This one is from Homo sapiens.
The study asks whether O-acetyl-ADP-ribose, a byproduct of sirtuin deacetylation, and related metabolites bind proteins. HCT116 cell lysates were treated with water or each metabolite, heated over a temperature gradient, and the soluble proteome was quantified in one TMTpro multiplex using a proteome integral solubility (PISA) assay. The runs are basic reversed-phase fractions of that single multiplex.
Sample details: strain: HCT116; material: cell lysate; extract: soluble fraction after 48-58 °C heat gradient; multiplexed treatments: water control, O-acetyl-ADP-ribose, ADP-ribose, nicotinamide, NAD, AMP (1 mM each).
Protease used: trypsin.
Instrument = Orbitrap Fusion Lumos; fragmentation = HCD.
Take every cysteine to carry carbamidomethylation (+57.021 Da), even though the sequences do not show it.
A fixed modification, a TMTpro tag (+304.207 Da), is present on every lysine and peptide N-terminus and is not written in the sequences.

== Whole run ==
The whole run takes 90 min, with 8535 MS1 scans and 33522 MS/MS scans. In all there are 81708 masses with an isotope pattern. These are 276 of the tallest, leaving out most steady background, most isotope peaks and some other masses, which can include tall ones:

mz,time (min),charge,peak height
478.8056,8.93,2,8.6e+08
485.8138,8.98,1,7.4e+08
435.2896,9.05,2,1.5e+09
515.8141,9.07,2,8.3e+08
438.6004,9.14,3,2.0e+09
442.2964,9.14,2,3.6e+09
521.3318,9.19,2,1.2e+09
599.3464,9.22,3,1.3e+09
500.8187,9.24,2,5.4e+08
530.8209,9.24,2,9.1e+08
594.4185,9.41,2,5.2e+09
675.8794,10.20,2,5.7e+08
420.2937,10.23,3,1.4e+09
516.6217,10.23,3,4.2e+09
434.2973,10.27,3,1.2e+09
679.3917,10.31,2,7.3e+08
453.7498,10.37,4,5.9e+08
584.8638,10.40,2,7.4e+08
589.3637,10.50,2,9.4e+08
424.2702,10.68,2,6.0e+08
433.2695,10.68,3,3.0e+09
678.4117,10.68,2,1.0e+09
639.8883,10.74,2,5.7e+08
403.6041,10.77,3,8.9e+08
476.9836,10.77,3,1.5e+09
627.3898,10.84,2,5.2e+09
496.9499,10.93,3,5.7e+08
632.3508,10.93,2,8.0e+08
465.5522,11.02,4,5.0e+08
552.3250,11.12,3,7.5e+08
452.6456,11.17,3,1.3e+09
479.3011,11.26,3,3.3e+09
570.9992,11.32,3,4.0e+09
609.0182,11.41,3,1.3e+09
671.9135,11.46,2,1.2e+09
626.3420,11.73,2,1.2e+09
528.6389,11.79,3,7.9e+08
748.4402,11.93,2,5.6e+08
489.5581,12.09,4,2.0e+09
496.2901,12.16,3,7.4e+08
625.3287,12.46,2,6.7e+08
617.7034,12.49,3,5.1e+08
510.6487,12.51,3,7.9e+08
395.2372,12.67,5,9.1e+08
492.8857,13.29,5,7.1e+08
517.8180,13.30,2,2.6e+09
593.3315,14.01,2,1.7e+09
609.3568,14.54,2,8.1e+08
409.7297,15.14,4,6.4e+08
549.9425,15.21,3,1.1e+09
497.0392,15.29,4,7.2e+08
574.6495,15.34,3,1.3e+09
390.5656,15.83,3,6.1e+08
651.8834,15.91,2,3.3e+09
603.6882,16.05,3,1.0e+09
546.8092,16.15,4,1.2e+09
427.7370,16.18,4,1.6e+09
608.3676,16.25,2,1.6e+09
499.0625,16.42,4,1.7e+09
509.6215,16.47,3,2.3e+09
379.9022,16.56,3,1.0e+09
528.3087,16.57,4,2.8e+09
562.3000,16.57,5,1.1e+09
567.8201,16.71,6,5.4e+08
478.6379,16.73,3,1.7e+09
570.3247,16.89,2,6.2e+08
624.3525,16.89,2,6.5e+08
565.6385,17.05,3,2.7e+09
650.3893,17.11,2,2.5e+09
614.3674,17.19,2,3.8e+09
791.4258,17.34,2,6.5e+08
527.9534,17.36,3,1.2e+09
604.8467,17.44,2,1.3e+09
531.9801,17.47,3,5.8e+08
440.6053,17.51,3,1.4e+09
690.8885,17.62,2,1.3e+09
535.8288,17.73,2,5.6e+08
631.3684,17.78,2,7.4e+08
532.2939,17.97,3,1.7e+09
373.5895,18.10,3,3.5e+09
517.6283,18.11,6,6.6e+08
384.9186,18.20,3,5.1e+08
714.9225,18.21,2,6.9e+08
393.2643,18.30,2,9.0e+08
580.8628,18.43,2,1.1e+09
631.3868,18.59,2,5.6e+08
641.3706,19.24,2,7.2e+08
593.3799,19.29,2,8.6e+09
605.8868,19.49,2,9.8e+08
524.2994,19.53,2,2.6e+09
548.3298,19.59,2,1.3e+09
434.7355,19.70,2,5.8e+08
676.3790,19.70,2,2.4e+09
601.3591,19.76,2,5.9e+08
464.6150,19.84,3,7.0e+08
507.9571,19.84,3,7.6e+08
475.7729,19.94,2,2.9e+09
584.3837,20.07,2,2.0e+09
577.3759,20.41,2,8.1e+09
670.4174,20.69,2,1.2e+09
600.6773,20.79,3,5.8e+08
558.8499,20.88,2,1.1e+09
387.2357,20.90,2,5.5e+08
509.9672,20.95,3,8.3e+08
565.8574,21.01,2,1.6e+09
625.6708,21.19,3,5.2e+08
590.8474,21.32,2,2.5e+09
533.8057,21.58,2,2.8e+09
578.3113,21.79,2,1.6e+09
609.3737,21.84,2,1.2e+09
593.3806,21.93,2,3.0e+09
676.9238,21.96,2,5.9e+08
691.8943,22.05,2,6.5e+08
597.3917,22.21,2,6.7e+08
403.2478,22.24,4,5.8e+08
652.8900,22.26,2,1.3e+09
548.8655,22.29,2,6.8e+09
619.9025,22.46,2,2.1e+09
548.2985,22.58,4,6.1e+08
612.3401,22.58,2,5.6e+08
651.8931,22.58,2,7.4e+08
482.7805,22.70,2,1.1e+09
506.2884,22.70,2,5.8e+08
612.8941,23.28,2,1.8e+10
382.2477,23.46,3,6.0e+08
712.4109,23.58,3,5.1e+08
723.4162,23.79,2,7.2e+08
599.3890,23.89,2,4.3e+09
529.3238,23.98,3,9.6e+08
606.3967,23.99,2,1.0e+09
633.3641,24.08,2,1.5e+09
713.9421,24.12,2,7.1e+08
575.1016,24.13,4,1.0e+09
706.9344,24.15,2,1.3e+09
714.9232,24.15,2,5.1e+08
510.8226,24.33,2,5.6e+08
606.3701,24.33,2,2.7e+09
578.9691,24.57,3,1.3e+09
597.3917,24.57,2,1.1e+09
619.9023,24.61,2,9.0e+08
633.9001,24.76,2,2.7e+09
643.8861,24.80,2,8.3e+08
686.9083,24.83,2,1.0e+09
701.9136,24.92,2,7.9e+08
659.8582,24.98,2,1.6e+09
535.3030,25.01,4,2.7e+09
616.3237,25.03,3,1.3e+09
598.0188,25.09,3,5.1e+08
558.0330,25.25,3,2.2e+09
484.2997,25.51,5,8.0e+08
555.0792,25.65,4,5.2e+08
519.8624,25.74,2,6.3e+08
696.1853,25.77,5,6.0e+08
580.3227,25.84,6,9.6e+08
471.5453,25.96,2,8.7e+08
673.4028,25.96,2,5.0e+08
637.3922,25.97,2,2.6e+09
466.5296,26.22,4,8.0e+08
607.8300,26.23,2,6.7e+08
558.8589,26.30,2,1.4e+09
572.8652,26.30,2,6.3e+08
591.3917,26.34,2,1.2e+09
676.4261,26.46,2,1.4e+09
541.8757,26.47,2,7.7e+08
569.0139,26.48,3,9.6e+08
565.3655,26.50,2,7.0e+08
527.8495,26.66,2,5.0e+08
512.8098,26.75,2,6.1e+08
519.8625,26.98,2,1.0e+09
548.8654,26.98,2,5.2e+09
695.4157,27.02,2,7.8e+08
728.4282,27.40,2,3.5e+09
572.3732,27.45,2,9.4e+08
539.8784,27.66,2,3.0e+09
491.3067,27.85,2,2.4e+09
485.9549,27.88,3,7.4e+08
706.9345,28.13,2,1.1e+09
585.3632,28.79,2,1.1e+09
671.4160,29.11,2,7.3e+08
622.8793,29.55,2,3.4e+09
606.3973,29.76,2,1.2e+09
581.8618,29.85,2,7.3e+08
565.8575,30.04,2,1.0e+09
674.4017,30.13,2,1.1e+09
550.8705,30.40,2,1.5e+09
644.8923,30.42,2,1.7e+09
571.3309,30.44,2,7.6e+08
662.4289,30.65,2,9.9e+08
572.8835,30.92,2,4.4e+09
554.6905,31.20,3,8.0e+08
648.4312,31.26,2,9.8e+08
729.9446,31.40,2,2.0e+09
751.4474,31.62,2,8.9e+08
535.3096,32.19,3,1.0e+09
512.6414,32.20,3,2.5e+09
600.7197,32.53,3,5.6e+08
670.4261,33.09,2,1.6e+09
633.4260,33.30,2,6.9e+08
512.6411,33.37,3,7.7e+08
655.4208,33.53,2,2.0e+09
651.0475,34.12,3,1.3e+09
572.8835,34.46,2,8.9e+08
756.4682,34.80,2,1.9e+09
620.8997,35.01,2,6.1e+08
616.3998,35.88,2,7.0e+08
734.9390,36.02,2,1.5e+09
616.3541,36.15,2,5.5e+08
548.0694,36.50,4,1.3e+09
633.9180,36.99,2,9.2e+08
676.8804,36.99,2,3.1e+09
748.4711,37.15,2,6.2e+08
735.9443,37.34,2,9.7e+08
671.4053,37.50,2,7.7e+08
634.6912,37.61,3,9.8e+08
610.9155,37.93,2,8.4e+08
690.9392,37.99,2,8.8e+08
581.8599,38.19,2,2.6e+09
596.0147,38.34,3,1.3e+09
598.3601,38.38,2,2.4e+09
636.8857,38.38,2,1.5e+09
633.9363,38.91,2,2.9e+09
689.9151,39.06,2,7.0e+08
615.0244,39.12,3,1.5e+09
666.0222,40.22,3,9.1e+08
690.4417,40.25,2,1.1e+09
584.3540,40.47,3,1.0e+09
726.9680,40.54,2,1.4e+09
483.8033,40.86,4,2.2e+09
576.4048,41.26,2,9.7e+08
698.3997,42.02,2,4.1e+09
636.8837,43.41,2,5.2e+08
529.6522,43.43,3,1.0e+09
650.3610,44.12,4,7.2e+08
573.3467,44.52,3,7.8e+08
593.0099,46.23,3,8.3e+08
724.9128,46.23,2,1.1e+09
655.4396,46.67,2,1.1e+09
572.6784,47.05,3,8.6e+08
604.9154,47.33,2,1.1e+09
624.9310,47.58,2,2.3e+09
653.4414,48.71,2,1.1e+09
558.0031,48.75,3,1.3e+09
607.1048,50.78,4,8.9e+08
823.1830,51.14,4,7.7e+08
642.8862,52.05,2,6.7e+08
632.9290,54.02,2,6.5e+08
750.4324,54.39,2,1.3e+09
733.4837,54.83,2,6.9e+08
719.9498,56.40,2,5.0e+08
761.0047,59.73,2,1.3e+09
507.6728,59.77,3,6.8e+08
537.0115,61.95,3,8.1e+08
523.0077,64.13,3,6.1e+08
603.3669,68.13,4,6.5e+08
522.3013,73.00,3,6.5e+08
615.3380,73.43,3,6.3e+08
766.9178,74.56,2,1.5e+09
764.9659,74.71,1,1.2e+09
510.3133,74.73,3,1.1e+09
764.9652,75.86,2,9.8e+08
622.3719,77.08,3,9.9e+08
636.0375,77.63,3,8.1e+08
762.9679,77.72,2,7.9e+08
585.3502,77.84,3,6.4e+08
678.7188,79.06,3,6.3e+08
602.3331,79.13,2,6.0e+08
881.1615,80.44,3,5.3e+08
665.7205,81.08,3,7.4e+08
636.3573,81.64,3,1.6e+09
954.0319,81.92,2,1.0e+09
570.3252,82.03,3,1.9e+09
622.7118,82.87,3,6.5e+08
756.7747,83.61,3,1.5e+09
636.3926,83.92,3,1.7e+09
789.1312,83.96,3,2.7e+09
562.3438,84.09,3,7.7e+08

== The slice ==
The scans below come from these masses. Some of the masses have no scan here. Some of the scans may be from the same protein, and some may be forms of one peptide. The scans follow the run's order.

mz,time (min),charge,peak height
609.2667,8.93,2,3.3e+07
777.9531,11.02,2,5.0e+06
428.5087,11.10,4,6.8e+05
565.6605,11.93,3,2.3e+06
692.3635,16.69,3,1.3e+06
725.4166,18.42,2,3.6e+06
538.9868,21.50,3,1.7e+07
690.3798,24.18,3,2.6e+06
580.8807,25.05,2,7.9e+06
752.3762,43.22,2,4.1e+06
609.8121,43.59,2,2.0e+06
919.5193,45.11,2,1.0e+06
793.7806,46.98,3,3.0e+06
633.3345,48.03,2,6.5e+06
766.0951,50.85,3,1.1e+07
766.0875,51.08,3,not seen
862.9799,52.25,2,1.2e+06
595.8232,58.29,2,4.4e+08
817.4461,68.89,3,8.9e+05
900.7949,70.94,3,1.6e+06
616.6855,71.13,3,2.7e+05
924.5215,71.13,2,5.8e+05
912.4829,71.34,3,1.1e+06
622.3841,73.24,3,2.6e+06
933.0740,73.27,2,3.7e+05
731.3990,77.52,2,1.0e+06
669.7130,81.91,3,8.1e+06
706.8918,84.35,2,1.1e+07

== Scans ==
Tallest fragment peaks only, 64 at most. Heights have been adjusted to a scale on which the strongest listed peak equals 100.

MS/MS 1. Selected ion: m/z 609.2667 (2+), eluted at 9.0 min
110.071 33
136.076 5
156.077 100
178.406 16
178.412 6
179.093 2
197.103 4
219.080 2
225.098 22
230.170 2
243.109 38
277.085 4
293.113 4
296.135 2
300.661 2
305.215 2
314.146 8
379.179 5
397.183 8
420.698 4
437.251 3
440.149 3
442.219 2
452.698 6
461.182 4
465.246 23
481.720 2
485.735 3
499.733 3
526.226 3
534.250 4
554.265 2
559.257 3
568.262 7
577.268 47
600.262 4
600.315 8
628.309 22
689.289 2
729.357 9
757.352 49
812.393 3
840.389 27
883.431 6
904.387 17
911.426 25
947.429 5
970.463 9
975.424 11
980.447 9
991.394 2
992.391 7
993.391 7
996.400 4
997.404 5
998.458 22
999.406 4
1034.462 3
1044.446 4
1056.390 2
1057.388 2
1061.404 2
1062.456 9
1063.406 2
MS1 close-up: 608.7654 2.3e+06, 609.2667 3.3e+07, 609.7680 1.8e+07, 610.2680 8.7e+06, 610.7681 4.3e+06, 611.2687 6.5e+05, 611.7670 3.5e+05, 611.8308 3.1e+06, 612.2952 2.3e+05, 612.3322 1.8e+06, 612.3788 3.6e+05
Marked peaks: 156.077 y1+ | 243.109 y2+ | 314.146 y3+ | 461.182 y4+ | 465.246 b1+ | 628.309 b2+ | 757.352 b3+ | 904.387 b4+ | 975.424 b5+ | 1062.456 b6+ | 225.098 y2-H2O+ | 296.135 y3-H2O+ | 397.183 y4-CH4SO+ | 526.226 y5-CH4SO+ | 689.289 y6-CH4SO+ | 840.389 b4-CH4SO+ | 911.426 b5-CH4SO+ | 998.458 b6-CH4SO+ | 1044.446 b6-H2O+ | 437.251 a1+ | 600.315 a2+ | 729.357 a3+ | 947.429 a5+ | 1034.462 a6+ | 577.268 parent-CH4SO++ | 600.262 parent-H2O++ | 219.080 int. M(ox)A | 277.085 int. EM(ox) | 293.113 int. YE | 440.149 int. YEM(ox) | 110.071 imm. H | 136.076 imm. Y | 305.215 tag ion
Leading candidate: CYEM(ox)ASH
Match confidence: 99%
From: Profilin-1 (PFN1, P07737)

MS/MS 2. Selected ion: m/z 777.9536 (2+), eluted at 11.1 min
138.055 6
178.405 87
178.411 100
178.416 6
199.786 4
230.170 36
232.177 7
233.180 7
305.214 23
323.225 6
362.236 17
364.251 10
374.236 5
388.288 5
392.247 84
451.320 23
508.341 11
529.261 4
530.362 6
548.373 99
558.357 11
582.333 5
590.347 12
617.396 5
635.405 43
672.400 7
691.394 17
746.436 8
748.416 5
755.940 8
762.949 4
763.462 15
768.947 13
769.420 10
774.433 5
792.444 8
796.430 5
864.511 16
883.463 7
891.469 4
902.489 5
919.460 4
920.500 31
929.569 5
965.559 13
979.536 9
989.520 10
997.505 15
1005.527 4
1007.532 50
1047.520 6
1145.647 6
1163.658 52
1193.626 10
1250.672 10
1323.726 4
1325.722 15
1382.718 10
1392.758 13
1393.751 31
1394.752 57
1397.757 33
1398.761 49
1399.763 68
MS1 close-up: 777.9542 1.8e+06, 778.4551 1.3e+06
Marked peaks: 451.320 y1+ | 548.373 y2+ | 635.405 y3+ | 763.462 y4+ | 864.511 y5+ | 965.559 y6+ | 1163.658 y8+ | 582.333 y8++ | 392.247 b1+ | 590.347 b3+ | 691.394 b4+ | 792.444 b5+ | 920.500 b6+ | 1007.532 b7+ | 530.362 y2-H2O+ | 617.396 y3-H2O+ | 746.436 y4-NH3+ | 1145.647 y8-H2O+ | 774.433 b5-H2O+ | 902.489 b6-H2O+ | 989.520 b7-H2O+ | 364.251 a1+ | 979.536 a7+ | 768.947 parent-H2O++ | 529.261 int. PTTTQ | 305.214 tag ion
Leading candidate: SPTTTQSPK
Match confidence: 99%
From: E3 ubiquitin-protein ligase TRIP12 (TRIP12, Q14669)

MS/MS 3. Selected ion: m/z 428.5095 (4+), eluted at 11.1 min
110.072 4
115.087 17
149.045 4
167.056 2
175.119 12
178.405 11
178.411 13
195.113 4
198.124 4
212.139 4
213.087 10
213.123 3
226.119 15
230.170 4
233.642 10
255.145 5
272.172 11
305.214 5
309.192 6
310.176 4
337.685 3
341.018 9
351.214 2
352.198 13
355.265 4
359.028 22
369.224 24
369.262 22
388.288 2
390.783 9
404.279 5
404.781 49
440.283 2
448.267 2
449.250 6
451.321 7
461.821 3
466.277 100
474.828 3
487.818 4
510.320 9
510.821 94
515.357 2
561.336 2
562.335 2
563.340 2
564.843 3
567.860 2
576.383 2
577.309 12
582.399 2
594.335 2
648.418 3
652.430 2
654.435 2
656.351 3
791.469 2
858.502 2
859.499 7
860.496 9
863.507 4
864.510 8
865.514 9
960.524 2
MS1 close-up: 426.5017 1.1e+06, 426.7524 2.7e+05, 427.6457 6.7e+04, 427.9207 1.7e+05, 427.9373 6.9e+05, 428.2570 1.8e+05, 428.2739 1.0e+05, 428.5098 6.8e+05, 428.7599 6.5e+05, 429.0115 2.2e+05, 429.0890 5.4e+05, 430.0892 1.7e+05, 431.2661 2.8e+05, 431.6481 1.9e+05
Marked peaks: 175.119 y1+ | 272.172 y2+ | 369.224 y3+ | 466.277 y4+ | 233.642 y4++ | 594.335 y5+ | 369.262 b1++ | 404.781 b2++ | 510.821 b4++ | 255.145 y2-NH3+ | 351.214 y3-H2O+ | 352.198 y3-NH3+ | 448.267 y4-H2O+ | 449.250 y4-NH3+ | 577.309 y5-NH3+ | 337.685 y6-NH3++ | 195.113 int. PP | 198.124 int. PQ-CO | 213.087 int. PD | 226.119 int. PQ | 305.214 tag ion
Leading candidate: KAPDPQPPPR
Match confidence: 99%
From: Protein PRRC2B (PRRC2B, Q5JSZ5)

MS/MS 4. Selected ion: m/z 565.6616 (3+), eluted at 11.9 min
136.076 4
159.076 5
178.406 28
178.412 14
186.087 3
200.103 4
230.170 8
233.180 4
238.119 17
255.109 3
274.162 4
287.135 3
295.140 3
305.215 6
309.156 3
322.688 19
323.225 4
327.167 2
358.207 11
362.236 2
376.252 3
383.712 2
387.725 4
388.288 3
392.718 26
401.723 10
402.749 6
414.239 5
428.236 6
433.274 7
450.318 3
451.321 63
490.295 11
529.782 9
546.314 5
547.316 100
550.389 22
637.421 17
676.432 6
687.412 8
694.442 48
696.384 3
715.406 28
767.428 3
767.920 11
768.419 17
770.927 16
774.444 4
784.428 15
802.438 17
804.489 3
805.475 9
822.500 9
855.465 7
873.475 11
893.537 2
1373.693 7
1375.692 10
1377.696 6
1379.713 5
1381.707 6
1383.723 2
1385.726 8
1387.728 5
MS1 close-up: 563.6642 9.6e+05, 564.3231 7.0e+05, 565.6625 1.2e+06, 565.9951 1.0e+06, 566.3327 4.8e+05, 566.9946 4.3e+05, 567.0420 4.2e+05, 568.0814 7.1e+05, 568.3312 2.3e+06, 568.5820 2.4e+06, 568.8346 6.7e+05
Marked peaks: 451.321 y1+ | 550.389 y2+ | 637.421 y3+ | 694.442 y4+ | 822.500 y5+ | 893.537 y6+ | 362.236 b1+ | 433.274 b2+ | 490.295 b3+ | 547.316 b4+ | 715.406 b6+ | 802.438 b7+ | 873.475 b8+ | 676.432 y4-H2O+ | 804.489 y5-H2O+ | 805.475 y5-NH3+ | 402.749 y5-H2O++ | 784.428 b7-H2O+ | 855.465 b8-H2O+ | 687.412 a6+ | 774.444 a7+ | 159.076 int. AS | 186.087 int. QG | 200.103 int. AQ | 287.135 int. SAQ | 327.167 int. PASA | 305.215 tag ion
Leading candidate: GAGGPASAQGSVK
Match confidence: 99%
From: Mediator of RNA polymerase II transcription subunit 13 (MED13, Q9UHV7)

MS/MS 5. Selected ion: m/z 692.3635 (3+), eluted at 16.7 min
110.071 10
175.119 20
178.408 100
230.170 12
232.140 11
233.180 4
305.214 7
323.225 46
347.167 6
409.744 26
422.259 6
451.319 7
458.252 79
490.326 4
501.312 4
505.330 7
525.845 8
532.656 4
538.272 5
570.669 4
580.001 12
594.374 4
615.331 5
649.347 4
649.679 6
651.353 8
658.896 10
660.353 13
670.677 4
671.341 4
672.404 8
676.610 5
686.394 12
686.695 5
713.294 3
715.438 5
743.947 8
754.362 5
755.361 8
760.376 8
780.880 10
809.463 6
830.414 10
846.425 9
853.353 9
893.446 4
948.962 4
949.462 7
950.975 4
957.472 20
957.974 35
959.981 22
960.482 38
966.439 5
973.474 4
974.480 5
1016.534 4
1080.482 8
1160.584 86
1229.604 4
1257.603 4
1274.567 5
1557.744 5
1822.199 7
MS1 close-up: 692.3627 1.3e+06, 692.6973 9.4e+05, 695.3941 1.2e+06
Marked peaks: 175.119 y1+ | 686.394 y8+ | 846.425 y9+ | 1016.534 y11+ | 1160.584 y13+ | 1557.744 y18+ | 458.252 b7++ | 615.331 b11++ | 780.880 b15++ | 830.414 b16++ | 1257.603 y14-H2O+ | 501.312 b2-NH3+ | 305.214 tag ion
Leading candidate: GRPAGGN(deam)GSGLCGGGVLGAR
Match confidence: 85%
Close rivals: something unlisted (prob. 15%)
From: Protein PRRC2B (PRRC2B, Q5JSZ5)

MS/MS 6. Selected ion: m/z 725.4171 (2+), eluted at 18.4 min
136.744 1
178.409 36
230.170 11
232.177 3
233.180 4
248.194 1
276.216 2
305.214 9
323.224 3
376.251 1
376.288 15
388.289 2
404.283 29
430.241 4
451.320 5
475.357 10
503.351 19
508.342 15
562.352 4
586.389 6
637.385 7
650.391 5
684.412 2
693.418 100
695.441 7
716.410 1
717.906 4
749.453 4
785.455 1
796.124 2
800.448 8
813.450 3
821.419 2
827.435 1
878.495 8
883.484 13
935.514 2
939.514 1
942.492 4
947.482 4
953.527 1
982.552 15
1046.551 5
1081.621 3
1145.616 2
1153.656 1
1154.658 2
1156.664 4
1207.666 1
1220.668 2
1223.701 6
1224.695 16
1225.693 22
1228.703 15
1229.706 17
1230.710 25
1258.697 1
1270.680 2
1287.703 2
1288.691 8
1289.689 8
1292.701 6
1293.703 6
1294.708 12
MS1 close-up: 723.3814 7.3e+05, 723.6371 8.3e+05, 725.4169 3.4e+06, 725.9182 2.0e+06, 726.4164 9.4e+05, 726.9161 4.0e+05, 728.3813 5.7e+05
Marked peaks: 451.320 y1+ | 508.342 y2+ | 637.385 y3+ | 800.448 y4+ | 947.482 y5+ | 1046.551 y6+ | 404.283 b1+ | 503.351 b2+ | 650.391 b3+ | 813.450 b4+ | 942.492 b5+ | 883.484 y5-CH4SO+ | 982.552 y6-CH4SO+ | 586.389 b3-CH4SO+ | 749.453 b4-CH4SO+ | 878.495 b5-CH4SO+ | 935.514 b6-CH4SO+ | 376.288 a1+ | 475.357 a2+ | 785.455 a4+ | 693.418 parent-CH4SO++ | 716.410 parent-H2O++ | 305.214 tag ion
Leading candidate: VVM(ox)YEGK
Match confidence: 99%
From: Thrombospondin-1 (THBS1, P07996)

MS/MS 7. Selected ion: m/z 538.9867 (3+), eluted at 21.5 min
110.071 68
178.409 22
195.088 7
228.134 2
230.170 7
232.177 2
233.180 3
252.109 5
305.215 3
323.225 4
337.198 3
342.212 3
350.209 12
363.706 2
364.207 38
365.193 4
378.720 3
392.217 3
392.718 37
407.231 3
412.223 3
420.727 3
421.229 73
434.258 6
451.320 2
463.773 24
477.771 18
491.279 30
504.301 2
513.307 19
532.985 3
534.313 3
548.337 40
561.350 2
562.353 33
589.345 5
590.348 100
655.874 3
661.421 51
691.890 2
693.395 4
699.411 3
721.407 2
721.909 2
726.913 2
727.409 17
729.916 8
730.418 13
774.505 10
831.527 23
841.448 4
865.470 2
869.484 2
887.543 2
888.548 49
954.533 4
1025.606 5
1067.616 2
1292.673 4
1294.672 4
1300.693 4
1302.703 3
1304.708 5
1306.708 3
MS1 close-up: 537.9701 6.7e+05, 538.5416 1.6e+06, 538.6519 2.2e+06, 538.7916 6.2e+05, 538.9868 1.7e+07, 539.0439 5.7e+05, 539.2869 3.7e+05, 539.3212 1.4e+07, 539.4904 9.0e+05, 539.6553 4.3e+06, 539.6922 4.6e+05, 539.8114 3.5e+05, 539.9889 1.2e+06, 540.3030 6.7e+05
Marked peaks: 451.320 y1+ | 548.337 y2+ | 661.421 y3+ | 774.505 y4+ | 831.527 y5+ | 888.548 y6+ | 1025.606 y7+ | 513.307 y7++ | 434.258 b1+ | 491.279 b2+ | 590.348 b3+ | 727.409 b4+ | 364.207 b4++ | 392.718 b5++ | 841.448 b6+ | 421.229 b6++ | 954.533 b7+ | 477.771 b7++ | 1067.616 b8+ | 534.313 b8++ | 412.223 b6-H2O++ | 562.353 a3+ | 699.411 a4+ | 532.985 parent-H2O+++ | 195.088 int. HG | 228.134 int. GGL | 252.109 int. HGG | 365.193 int. HGGL | 110.071 imm. H | 305.215 tag ion
Leading candidate: EGVHGGLIN(-nh3)K
Match confidence: 90%
From: Profilin-1 (PFN1, P07737)

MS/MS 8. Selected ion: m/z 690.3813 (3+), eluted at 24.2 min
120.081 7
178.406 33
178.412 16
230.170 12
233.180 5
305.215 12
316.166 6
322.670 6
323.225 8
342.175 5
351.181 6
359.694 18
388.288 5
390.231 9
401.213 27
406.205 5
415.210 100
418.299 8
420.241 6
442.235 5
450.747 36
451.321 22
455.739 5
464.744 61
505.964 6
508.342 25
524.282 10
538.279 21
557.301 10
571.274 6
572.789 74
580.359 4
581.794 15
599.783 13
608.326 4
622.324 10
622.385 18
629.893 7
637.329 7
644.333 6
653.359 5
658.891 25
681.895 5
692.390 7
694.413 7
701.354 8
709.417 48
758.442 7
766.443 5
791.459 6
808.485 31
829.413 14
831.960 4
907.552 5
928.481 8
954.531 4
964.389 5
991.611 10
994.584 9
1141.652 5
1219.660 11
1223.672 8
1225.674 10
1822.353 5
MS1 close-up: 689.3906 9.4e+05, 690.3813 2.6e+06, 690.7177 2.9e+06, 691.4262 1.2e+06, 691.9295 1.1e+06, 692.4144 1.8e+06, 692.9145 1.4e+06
Marked peaks: 451.321 y1+ | 508.342 y2+ | 622.385 y3+ | 709.417 y4+ | 808.485 y5+ | 907.552 y6+ | 994.584 y7+ | 1141.652 y8+ | 420.241 b1+ | 557.301 b2+ | 644.333 b3+ | 322.670 b3++ | 701.354 b4+ | 351.181 b4++ | 829.413 b5+ | 415.210 b5++ | 928.481 b6+ | 464.744 b6++ | 538.279 b7++ | 581.794 b8++ | 692.390 y4-NH3+ | 791.459 y5-NH3+ | 342.175 b4-H2O++ | 406.205 b5-H2O++ | 455.739 b6-H2O++ | 572.789 b8-H2O++ | 622.324 b9-H2O++ | 120.081 imm. F | 305.215 tag ion
Leading candidate: DHSGQVFSVVSNGK
Match confidence: 99%
From: Thrombospondin-1 (THBS1, P07996)

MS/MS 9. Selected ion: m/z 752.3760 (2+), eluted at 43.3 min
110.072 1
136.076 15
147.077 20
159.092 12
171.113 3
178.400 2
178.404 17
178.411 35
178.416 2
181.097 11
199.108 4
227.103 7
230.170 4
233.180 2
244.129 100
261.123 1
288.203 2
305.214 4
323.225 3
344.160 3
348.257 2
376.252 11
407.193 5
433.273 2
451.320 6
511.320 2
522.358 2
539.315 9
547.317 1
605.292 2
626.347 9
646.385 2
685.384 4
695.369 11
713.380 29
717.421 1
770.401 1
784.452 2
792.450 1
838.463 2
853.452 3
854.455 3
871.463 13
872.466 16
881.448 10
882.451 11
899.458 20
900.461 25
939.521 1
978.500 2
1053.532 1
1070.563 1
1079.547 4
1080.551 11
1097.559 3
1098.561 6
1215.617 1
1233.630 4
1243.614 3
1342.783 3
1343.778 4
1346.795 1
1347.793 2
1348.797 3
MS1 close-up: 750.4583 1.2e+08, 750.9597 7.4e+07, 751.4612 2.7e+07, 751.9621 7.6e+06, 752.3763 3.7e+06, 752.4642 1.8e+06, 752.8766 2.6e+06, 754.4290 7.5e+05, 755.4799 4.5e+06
Marked peaks: 147.077 y1+ | 244.129 y2+ | 407.193 y3+ | 605.292 y5+ | 376.252 b1+ | 539.315 b2+ | 626.347 b3+ | 713.380 b4+ | 899.458 b5+ | 1097.559 b7+ | 227.103 y2-NH3+ | 695.369 b4-H2O+ | 881.448 b5-H2O+ | 978.500 b6-H2O+ | 1079.547 b7-H2O+ | 348.257 a1+ | 511.320 a2+ | 685.384 a4+ | 871.463 a5+ | 171.113 int. PT-CO | 181.097 int. PT-H2O | 199.108 int. PT | 261.123 int. YP | 136.076 imm. Y | 159.092 imm. W | 305.214 tag ion | 882.451 b5-H2O+ M+1
Leading candidate: AYSSWPTYPQ
Match confidence: 99%
From: Glutaredoxin-3 (GLRX3, O76003)

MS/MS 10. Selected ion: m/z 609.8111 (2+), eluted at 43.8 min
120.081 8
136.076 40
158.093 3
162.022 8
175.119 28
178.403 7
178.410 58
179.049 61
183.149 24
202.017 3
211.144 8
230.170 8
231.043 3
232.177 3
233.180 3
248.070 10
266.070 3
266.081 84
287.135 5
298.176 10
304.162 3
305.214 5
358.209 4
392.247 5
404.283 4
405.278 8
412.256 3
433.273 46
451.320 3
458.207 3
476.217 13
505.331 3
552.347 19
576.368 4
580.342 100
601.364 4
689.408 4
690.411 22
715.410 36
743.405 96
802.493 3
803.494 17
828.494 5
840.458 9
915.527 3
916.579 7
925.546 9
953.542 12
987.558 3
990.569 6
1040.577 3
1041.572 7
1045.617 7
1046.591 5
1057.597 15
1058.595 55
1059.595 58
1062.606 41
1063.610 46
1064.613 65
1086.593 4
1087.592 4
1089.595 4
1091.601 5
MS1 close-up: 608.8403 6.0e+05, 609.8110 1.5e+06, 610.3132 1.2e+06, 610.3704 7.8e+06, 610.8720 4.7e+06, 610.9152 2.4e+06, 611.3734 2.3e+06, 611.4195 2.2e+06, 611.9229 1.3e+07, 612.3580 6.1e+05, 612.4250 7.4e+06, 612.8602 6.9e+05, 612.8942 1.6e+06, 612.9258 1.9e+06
Marked peaks: 179.049 y1+ | 266.081 y2+ | 476.217 y4+ | 433.273 b1+ | 580.342 b2+ | 743.405 b3+ | 840.458 b4+ | 953.542 b5+ | 1040.577 b6+ | 248.070 y2-H2O+ | 458.207 y4-H2O+ | 405.278 a1+ | 552.347 a2+ | 715.410 a3+ | 925.546 a5+ | 183.149 int. PI-CO | 211.144 int. PI | 298.176 int. PIS | 120.081 imm. F | 136.076 imm. Y | 305.214 tag ion
Leading candidate: QFYPISC
Match confidence: 98%
From: Mediator of RNA polymerase II transcription subunit 13 (MED13, Q9UHV7)

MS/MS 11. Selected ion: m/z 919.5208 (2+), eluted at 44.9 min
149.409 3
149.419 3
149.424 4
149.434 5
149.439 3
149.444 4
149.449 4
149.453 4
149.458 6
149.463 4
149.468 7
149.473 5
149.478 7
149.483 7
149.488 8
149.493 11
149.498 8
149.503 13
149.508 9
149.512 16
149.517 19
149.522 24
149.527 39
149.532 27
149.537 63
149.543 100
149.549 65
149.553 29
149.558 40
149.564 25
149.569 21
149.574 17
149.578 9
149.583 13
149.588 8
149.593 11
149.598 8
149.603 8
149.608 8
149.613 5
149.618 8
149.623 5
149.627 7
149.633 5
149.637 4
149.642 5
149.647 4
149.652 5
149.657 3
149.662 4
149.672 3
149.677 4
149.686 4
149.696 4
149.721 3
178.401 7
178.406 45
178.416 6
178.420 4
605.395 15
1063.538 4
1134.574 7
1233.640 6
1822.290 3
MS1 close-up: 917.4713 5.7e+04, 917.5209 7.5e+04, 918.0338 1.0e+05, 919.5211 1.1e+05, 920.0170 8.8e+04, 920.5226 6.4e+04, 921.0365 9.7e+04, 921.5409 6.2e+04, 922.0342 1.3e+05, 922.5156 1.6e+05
Marked peaks: -
Leading candidate: no confident match

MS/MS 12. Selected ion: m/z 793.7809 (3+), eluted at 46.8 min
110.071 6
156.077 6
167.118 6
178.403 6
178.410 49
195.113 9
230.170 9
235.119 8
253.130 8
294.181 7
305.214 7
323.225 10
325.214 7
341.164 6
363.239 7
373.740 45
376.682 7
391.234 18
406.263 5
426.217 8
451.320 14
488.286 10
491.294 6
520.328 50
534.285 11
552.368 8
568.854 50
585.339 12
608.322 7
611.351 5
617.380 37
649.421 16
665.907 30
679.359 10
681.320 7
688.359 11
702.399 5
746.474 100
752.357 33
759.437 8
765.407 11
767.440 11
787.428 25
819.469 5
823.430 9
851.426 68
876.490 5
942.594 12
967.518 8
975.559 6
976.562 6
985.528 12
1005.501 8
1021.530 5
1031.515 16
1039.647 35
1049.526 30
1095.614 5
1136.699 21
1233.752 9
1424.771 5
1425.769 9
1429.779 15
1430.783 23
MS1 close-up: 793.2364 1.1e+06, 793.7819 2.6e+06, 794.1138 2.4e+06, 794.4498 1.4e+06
Marked peaks: 451.320 y1+ | 552.368 y2+ | 649.421 y3+ | 325.214 y3++ | 746.474 y4+ | 373.740 y4++ | 942.594 y6+ | 1039.647 y7+ | 520.328 y7++ | 1136.699 y8+ | 568.854 y8++ | 1233.752 y9+ | 617.380 y9++ | 665.907 y10++ | 534.285 b2+ | 681.320 b3+ | 752.357 b4+ | 851.426 b5+ | 1049.526 b7+ | 688.359 b4-CH4SO+ | 787.428 b5-CH4SO+ | 985.528 b7-CH4SO+ | 1031.515 b7-H2O+ | 823.430 a5+ | 1021.530 a7+ | 167.118 int. PP-CO | 195.113 int. PP | 294.181 int. PPV | 391.234 int. PPPV | 488.286 int. PPPPV | 585.339 int. PPPPPV | 305.214 tag ion
Leading candidate: NDM(ox)AVPTPPPPPVPPTK
Match confidence: 99%
From: Mediator of RNA polymerase II transcription subunit 15 (MED15, Q96RN5)

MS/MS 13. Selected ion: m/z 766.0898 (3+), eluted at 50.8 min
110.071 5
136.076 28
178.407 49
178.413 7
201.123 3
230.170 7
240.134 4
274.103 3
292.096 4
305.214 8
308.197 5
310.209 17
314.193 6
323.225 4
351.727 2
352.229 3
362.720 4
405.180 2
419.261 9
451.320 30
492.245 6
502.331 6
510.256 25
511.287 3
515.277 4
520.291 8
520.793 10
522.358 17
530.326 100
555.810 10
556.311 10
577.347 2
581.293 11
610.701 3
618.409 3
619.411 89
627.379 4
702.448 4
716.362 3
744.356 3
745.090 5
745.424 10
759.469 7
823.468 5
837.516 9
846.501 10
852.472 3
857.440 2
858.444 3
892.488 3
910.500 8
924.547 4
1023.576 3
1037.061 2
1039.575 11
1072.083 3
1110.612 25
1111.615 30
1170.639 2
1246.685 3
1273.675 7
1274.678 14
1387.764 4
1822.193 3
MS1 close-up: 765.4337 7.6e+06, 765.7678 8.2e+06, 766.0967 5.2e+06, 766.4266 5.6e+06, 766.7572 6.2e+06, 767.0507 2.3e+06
Marked peaks: 451.320 y1+ | 522.358 y2+ | 619.411 y3+ | 310.209 y3++ | 823.468 y5+ | 910.500 y6+ | 1023.576 y7+ | 530.326 b2+ | 627.379 b3+ | 837.516 b5+ | 924.547 b6+ | 1039.575 b7+ | 1110.612 b8+ | 1273.675 b9+ | 702.448 y4-CH4SO+ | 759.469 y5-CH4SO+ | 846.501 y6-CH4SO+ | 892.488 y6-H2O+ | 502.331 a2+ | 201.123 int. LS | 274.103 int. SDA | 292.096 int. SGM(ox) | 308.197 int. PPL | 405.180 int. LSGM(ox) | 510.256 int. PPLSD | 581.293 int. PPLSDA | 136.076 imm. Y | 305.214 tag ion | 1111.615 b8+ M+1
Leading candidate: PQPPLSDAYLSGM(ox)PAK
Match confidence: 99%
From: Large proline-rich protein BAG6 (BAG6, P46379)

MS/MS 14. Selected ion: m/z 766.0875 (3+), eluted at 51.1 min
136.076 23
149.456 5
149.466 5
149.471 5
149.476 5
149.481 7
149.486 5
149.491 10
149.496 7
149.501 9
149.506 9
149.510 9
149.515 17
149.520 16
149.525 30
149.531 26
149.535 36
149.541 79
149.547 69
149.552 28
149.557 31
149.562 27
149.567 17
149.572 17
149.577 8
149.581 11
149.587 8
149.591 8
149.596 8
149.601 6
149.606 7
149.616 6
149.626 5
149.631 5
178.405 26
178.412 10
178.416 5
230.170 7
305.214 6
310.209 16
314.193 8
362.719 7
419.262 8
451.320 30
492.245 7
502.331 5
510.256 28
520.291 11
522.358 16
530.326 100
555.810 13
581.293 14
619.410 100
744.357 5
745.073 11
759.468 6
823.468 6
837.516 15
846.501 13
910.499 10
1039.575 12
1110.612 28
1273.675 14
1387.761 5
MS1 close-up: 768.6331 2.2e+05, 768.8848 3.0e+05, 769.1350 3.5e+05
The same precursor as scan 13 and at about the same time. Recurring here: that scan's b8+, b9+, y1+, y2+, y3+, y3++, y5+ and y6+.
Marked peaks: 451.320 y1+ | 522.358 y2+ | 619.410 y3+ | 310.209 y3++ | 823.468 y5+ | 910.499 y6+ | 530.326 b2+ | 837.516 b5+ | 1039.575 b7+ | 1110.612 b8+ | 1273.675 b9+ | 759.468 y5-CH4SO+ | 846.501 y6-CH4SO+ | 502.331 a2+ | 510.256 int. PPLSD | 581.293 int. PPLSDA | 136.076 imm. Y | 305.214 tag ion
Leading candidate: PQPPLSDAYLSGM(ox)PAK
Match confidence: 99%
From: Large proline-rich protein BAG6 (BAG6, P46379)

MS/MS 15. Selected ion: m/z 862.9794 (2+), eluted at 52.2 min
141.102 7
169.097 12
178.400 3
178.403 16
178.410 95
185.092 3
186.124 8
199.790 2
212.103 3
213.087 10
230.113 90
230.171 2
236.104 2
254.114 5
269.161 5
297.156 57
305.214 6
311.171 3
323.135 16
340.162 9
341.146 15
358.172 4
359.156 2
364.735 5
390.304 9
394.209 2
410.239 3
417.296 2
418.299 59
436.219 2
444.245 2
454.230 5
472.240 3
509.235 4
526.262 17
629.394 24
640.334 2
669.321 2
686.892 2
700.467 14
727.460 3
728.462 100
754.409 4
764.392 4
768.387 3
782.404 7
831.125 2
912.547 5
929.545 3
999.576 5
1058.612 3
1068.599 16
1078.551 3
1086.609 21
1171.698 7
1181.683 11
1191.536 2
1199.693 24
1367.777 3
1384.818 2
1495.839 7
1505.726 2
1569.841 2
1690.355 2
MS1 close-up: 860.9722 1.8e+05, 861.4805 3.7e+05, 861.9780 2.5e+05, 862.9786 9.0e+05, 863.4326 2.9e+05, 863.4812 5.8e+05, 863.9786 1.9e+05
Marked peaks: 230.113 y2+ | 358.172 y3+ | 526.262 y5+ | 418.299 b1+ | 629.394 b3+ | 728.462 b4+ | 912.547 b6+ | 999.576 b7+ | 1086.609 b8+ | 1199.693 b9+ | 1367.777 b11+ | 1495.839 b12+ | 212.103 y2-H2O+ | 213.087 y2-NH3+ | 340.162 y3-H2O+ | 341.146 y3-NH3+ | 509.235 y5-NH3+ | 1078.551 y11-H2O+ | 1068.599 b8-H2O+ | 1181.683 b9-H2O+ | 390.304 a1+ | 700.467 a4+ | 1058.612 a8+ | 1171.698 a9+ | 141.102 int. PA-CO | 169.097 int. PA | 185.092 int. PS | 297.156 int. PAQ | 311.171 int. PNV | 359.156 int. PSSS | 394.209 int. PAQP | 410.239 int. LPAQ | 472.240 int. PSSSL | 305.214 tag ion
Leading candidate: LPNVPSSSLPAQPN
Match confidence: 99%
From: Charged multivesicular body protein 4c (CHMP4C, Q96CF2)

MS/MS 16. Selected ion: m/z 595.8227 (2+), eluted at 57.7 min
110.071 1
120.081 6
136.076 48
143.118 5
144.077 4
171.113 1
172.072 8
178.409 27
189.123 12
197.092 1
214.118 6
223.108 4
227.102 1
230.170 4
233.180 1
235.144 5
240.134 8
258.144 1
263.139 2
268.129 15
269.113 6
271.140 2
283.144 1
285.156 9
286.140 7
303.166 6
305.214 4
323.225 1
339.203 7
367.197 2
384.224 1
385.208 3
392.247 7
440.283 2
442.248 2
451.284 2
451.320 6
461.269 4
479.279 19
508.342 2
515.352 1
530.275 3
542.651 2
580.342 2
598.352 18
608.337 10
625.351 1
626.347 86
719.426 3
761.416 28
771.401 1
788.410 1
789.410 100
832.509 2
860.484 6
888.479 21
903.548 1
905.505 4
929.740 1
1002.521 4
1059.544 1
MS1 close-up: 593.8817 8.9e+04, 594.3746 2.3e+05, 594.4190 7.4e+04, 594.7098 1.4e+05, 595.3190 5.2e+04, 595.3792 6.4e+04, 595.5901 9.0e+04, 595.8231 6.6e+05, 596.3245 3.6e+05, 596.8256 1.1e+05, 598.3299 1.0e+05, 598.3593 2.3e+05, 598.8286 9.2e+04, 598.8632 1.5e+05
Marked peaks: 189.123 y2+ | 303.166 y3+ | 392.247 b1+ | 479.279 b2+ | 626.347 b3+ | 789.410 b4+ | 888.479 b5+ | 1002.521 b6+ | 1059.544 b7+ | 171.113 y2-H2O+ | 285.156 y3-H2O+ | 286.140 y3-NH3+ | 384.224 y4-H2O+ | 385.208 y4-NH3+ | 461.269 b2-H2O+ | 608.337 b3-H2O+ | 771.401 b4-H2O+ | 451.284 a2+ | 598.352 a3+ | 761.416 a4+ | 860.484 a5+ | 144.077 int. NG-CO | 172.072 int. NG | 214.118 int. VN | 235.144 int. YV-CO | 263.139 int. YV | 271.140 int. VNG | 120.081 imm. F | 136.076 imm. Y | 305.214 tag ion
Leading candidate: SSFYVNGL
Match confidence: 99%
From: Profilin-1 (PFN1, P07737)

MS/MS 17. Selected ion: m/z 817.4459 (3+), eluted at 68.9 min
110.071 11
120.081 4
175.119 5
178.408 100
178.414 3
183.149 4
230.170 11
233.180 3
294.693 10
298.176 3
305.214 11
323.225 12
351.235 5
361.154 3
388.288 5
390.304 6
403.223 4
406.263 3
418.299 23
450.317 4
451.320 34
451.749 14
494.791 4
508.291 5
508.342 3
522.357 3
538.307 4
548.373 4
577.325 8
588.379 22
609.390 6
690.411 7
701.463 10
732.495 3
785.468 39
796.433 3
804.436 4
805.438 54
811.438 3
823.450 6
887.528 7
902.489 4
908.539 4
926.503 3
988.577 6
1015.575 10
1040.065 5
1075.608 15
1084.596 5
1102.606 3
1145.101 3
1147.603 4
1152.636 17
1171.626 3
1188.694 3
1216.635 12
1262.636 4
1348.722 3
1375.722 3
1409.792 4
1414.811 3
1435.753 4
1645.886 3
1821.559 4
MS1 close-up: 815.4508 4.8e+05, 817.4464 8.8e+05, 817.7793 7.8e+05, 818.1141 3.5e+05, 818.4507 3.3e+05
Marked peaks: 451.320 y1+ | 588.379 y2+ | 294.693 y2++ | 701.463 y3+ | 351.235 y3++ | 887.528 y5+ | 988.577 y6+ | 494.791 y6++ | 1075.608 y7+ | 538.307 y7++ | 1188.694 y8+ | 1348.722 y9+ | 1435.753 y10+ | 1645.886 y12+ | 823.450 y12++ | 406.263 b1+ | 577.325 b3+ | 690.411 b4+ | 805.438 b5+ | 902.489 b6+ | 1015.575 b7+ | 1102.606 b8+ | 1262.636 b9+ | 1375.722 b10+ | 1084.596 b8-H2O+ | 811.438 parent-H2O+++ | 298.176 int. PLS | 361.154 int. LSC | 110.071 imm. H | 305.214 tag ion
Leading candidate: TGNLDPLSCISTADLHK
Match confidence: 99%
From: Mediator of RNA polymerase II transcription subunit 13 (MED13, Q9UHV7)

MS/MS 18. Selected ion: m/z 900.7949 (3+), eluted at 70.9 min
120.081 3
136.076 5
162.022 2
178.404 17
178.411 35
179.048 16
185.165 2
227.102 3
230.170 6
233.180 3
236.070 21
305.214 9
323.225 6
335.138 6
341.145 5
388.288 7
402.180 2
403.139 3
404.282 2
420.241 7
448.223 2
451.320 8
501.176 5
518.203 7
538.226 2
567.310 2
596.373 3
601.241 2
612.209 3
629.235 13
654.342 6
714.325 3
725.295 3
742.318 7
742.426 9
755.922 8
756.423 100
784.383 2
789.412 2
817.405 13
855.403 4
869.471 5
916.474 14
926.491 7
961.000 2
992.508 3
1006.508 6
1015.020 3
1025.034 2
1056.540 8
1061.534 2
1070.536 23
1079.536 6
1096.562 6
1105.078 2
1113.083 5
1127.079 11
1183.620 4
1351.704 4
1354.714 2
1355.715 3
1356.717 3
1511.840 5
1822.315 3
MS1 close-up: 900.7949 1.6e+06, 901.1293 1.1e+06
Marked peaks: 179.048 y1+ | 236.070 y2+ | 335.138 y3+ | 448.223 y4+ | 420.241 b1+ | 567.310 b2+ | 654.342 b3+ | 817.405 b4+ | 916.474 b5+ | 1079.536 b6+ | 1511.840 b7+ | 756.423 b7++ | 869.471 b9++ | 926.491 b10++ | 1006.508 b11++ | 1070.536 b12++ | 1127.079 b13++ | 1183.620 b14++ | 1015.020 y14-H2O++ | 1061.534 b6-H2O+ | 789.412 a4+ | 227.102 int. PE | 341.145 int. PEN | 402.180 int. CQI | 403.139 int. NCQ | 501.176 int. PENC | 596.373 int. YK | 629.235 int. PENCQ | 742.318 int. PENCQI | 120.081 imm. F | 136.076 imm. Y | 305.214 tag ion
Leading candidate: DFSYVYKPENCQILVGC
Match confidence: 99%
From: Mediator of RNA polymerase II transcription subunit 13 (MED13, Q9UHV7)

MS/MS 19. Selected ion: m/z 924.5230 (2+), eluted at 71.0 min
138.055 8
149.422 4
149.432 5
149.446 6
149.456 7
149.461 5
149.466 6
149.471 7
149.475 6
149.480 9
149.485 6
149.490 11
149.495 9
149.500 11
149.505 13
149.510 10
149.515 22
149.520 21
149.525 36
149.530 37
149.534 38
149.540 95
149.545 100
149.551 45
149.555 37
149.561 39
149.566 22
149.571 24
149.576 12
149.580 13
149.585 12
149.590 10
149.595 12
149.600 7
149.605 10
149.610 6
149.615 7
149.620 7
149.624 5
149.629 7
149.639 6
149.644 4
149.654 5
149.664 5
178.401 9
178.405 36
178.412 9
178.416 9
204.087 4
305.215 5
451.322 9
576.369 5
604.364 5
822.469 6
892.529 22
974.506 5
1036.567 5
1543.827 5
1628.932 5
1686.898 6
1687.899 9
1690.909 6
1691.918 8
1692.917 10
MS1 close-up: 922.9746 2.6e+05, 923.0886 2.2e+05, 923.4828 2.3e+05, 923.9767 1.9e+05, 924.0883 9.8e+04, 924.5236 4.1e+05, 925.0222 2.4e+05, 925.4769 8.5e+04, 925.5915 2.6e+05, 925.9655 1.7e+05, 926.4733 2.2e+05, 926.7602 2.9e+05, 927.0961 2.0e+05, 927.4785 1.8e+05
Marked peaks: 451.322 y1+ | 604.364 b3+ | 822.469 b5+ | 1036.567 b7+ | 576.369 a3+ | 892.529 parent-CH4SO++ | 305.215 tag ion
Leading candidate: EGIFAVDTM(ox)LK
Match confidence: 90%
From: E3 ubiquitin-protein ligase TRIP12 (TRIP12, Q14669)

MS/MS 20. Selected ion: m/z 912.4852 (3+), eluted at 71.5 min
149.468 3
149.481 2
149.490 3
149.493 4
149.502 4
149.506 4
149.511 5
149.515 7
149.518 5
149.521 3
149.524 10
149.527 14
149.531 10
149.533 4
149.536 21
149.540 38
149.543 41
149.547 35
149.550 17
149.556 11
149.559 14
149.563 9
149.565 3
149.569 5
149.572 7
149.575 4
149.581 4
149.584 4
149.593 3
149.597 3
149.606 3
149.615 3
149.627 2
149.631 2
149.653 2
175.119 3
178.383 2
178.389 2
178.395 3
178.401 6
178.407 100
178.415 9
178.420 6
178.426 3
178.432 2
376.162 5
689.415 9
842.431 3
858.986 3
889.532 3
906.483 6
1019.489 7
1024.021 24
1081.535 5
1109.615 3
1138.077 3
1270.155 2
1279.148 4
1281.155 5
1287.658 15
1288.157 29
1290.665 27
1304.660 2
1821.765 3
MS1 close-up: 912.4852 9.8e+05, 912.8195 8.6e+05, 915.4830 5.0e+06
Marked peaks: 175.119 y1+ | 1019.489 y8+ | 842.431 y15++ | 1024.021 y18++ | 1081.535 y19++ | 1138.077 y20++ | 689.415 b4+ | 889.532 b6+ | 1109.615 b8+ | 858.986 b14++ | 376.162 y2-NH3+ | 906.483 parent-H2O+++
Leading candidate: GVLDLSYGPGPSLRPQNVTSW(diox)R
Match confidence: 40%
Close rivals: something unlisted (prob. 60%)
From: Protein PRRC2B (PRRC2B, Q5JSZ5), if the peptide is right

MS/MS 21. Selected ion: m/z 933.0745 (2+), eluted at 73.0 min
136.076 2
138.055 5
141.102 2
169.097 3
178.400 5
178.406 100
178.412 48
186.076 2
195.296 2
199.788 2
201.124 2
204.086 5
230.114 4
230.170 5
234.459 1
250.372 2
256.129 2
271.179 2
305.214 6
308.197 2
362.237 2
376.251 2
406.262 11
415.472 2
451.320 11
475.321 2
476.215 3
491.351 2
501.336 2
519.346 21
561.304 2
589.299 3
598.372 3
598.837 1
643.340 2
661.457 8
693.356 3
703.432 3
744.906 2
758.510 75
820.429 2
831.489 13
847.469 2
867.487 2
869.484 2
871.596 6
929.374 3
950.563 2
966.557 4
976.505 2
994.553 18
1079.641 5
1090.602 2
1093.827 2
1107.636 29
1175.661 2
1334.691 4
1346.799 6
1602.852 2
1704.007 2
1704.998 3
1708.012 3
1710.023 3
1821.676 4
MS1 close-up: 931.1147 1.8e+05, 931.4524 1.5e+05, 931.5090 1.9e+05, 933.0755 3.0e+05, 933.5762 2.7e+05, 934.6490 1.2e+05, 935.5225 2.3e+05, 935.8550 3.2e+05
Marked peaks: 451.320 y1+ | 661.457 y3+ | 758.510 y4+ | 871.596 y5+ | 1346.799 y9+ | 406.262 b1+ | 519.346 b2+ | 703.432 b4+ | 831.489 b5+ | 994.553 b6+ | 1107.636 b7+ | 501.336 b2-H2O+ | 1090.602 b7-NH3+ | 491.351 a2+ | 966.557 a6+ | 1079.641 a7+ | 308.197 int. LPP | 476.215 int. PSQY | 589.299 int. PSQYL | 136.076 imm. Y | 305.214 tag ion
Leading candidate: TLPSQYLPPIK
Match confidence: 99%
From: Mediator of RNA polymerase II transcription subunit 13 (MED13, Q9UHV7)

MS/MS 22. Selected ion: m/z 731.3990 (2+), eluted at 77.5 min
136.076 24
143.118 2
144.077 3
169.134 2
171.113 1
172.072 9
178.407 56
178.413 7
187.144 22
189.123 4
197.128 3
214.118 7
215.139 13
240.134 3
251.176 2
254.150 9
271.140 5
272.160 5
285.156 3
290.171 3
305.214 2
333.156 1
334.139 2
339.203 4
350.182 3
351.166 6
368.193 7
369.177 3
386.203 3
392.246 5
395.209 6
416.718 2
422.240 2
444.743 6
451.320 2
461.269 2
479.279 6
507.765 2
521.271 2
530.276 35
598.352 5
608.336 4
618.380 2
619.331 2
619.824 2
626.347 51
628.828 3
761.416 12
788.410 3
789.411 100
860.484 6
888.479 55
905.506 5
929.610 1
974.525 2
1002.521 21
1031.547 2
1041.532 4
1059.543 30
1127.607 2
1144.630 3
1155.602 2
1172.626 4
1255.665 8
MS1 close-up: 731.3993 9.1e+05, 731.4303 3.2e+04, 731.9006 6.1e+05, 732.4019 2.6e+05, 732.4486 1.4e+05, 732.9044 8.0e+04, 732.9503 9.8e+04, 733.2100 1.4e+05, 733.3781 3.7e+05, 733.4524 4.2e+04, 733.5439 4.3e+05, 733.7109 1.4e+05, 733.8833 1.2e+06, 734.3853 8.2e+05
Against scan 16, the neutral mass is about 271.15 Da heavier. Shared peaks include scan 16's b1+, b2+, b3+, b4+, b5+, b6+ and b7+.
Marked peaks: 189.123 y2+ | 290.171 y3+ | 392.246 b1+ | 479.279 b2+ | 626.347 b3+ | 789.411 b4+ | 888.479 b5+ | 1002.521 b6+ | 1059.543 b7+ | 1172.626 b8+ | 171.113 y2-H2O+ | 272.160 y3-H2O+ | 461.269 b2-H2O+ | 608.336 b3-H2O+ | 1041.532 b7-H2O+ | 1155.602 b8-NH3+ | 1255.665 b9-H2O+ | 598.352 a3+ | 761.416 a4+ | 860.484 a5+ | 974.525 a6+ | 1031.547 a7+ | 1144.630 a8+ | 144.077 int. NG-CO | 172.072 int. NG | 187.144 int. LT-CO | 197.128 int. LT-H2O | 214.118 int. VN | 215.139 int. LT | 271.140 int. VNG | 285.156 int. NGL | 386.203 int. NGLT | 136.076 imm. Y | 305.214 tag ion
Leading candidate: SSFYVNGLTLG
Match confidence: 99%
From: Profilin-1 (PFN1, P07737)

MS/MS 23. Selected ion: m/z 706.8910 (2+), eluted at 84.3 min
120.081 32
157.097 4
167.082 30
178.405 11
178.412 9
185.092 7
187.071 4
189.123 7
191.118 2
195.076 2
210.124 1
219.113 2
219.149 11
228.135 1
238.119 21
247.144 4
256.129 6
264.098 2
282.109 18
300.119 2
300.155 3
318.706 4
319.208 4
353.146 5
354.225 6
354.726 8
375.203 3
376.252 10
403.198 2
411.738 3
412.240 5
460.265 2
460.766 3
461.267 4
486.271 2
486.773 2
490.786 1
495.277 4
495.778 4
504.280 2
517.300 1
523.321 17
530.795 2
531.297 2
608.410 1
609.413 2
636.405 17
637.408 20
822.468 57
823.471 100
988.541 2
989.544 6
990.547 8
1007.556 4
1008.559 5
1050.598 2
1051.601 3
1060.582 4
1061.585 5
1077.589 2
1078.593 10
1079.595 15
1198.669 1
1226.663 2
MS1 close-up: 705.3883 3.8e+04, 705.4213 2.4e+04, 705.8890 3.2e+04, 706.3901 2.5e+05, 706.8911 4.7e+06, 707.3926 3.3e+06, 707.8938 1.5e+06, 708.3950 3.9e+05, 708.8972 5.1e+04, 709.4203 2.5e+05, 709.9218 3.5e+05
Marked peaks: 189.123 y2+ | 376.252 b1+ | 523.321 b2+ | 636.405 b3+ | 822.468 b5+ | 1077.589 b8+ | 988.541 b7-H2O+ | 608.410 a3+ | 238.119 int. PSA-H2O | 256.129 int. PSA | 282.109 int. DPS-H2O | 300.119 int. DPS | 300.155 int. LAD | 403.198 int. PSAF | 120.081 imm. F
Leading candidate: AFLADPSAFVA
Match confidence: 99%
From: Large ribosomal subunit protein uL10 (RPLP0, P05388) (or a close relative)

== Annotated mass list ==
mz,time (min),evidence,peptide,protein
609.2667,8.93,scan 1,CYEM(ox)ASH,PFN1
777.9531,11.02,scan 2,SPTTTQSPK,TRIP12
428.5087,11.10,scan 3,KAPDPQPPPR,PRRC2B
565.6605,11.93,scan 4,GAGGPASAQGSVK,MED13
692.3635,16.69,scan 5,GRPAGGN(deam)GSGLCGGGVLGAR,PRRC2B
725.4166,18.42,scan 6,VVM(ox)YEGK,THBS1
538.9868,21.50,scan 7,EGVHGGLIN(-nh3)K,PFN1
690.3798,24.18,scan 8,DHSGQVFSVVSNGK,THBS1
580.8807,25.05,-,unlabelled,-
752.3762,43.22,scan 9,AYSSWPTYPQ,GLRX3
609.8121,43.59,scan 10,QFYPISC,MED13
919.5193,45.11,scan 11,unlabelled,-
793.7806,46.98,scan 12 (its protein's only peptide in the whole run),NDM(ox)AVPTPPPPPVPPTK,MED15 (rests on one peptide)
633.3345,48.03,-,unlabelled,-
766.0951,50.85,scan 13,PQPPLSDAYLSGM(ox)PAK,BAG6
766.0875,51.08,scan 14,PQPPLSDAYLSGM(ox)PAK,BAG6
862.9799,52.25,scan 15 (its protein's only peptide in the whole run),LPNVPSSSLPAQPN,CHMP4C (rests on one peptide)
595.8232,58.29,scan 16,SSFYVNGL,PFN1
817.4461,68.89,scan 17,TGNLDPLSCISTADLHK,MED13
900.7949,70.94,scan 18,DFSYVYKPENCQILVGC,MED13
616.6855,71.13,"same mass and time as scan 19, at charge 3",EGIFAVDTM(ox)LK,TRIP12
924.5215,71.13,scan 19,EGIFAVDTM(ox)LK,TRIP12
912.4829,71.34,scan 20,GVLDLSYGPGPSLRPQNVTSW(diox)R (only a guess),"PRRC2B, if the peptide is right"
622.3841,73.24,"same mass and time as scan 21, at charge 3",TLPSQYLPPIK,MED13
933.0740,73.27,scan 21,TLPSQYLPPIK,MED13
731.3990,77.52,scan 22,SSFYVNGLTLG,PFN1
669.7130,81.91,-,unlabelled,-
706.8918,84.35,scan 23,AFLADPSAFVA,RPLP0 (or a close relative)

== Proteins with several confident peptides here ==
- Scans 1, 7, 16 and 22: 4 peptides of Profilin-1 (PFN1, P07737). These scans cover residues 57-67, 117-126 and 128-134 of its 140 residues.
- Scans 2 and 19: 2 peptides of E3 ubiquitin-protein ligase TRIP12 (TRIP12, Q14669). These scans cover residues 741-751 and 1030-1038 of its 1992 residues.
- Scans 3 and 5: 2 peptides of Protein PRRC2B (PRRC2B, Q5JSZ5). These scans cover residues 447-456 and 1078-1097 of its 2229 residues. Scan 20 may belong here too.
- Scans 4, 10, 17, 18 and 21: 5 peptides of Mediator of RNA polymerase II transcription subunit 13 (MED13, Q9UHV7). These scans cover residues 238-244, 816-832, 898-914, 922-932 and 1023-1035 of its 2174 residues.
- Scans 6 and 8: 2 peptides of Thrombospondin-1 (THBS1, P07996). These scans cover residues 111-124 and 1123-1129 of its 1170 residues.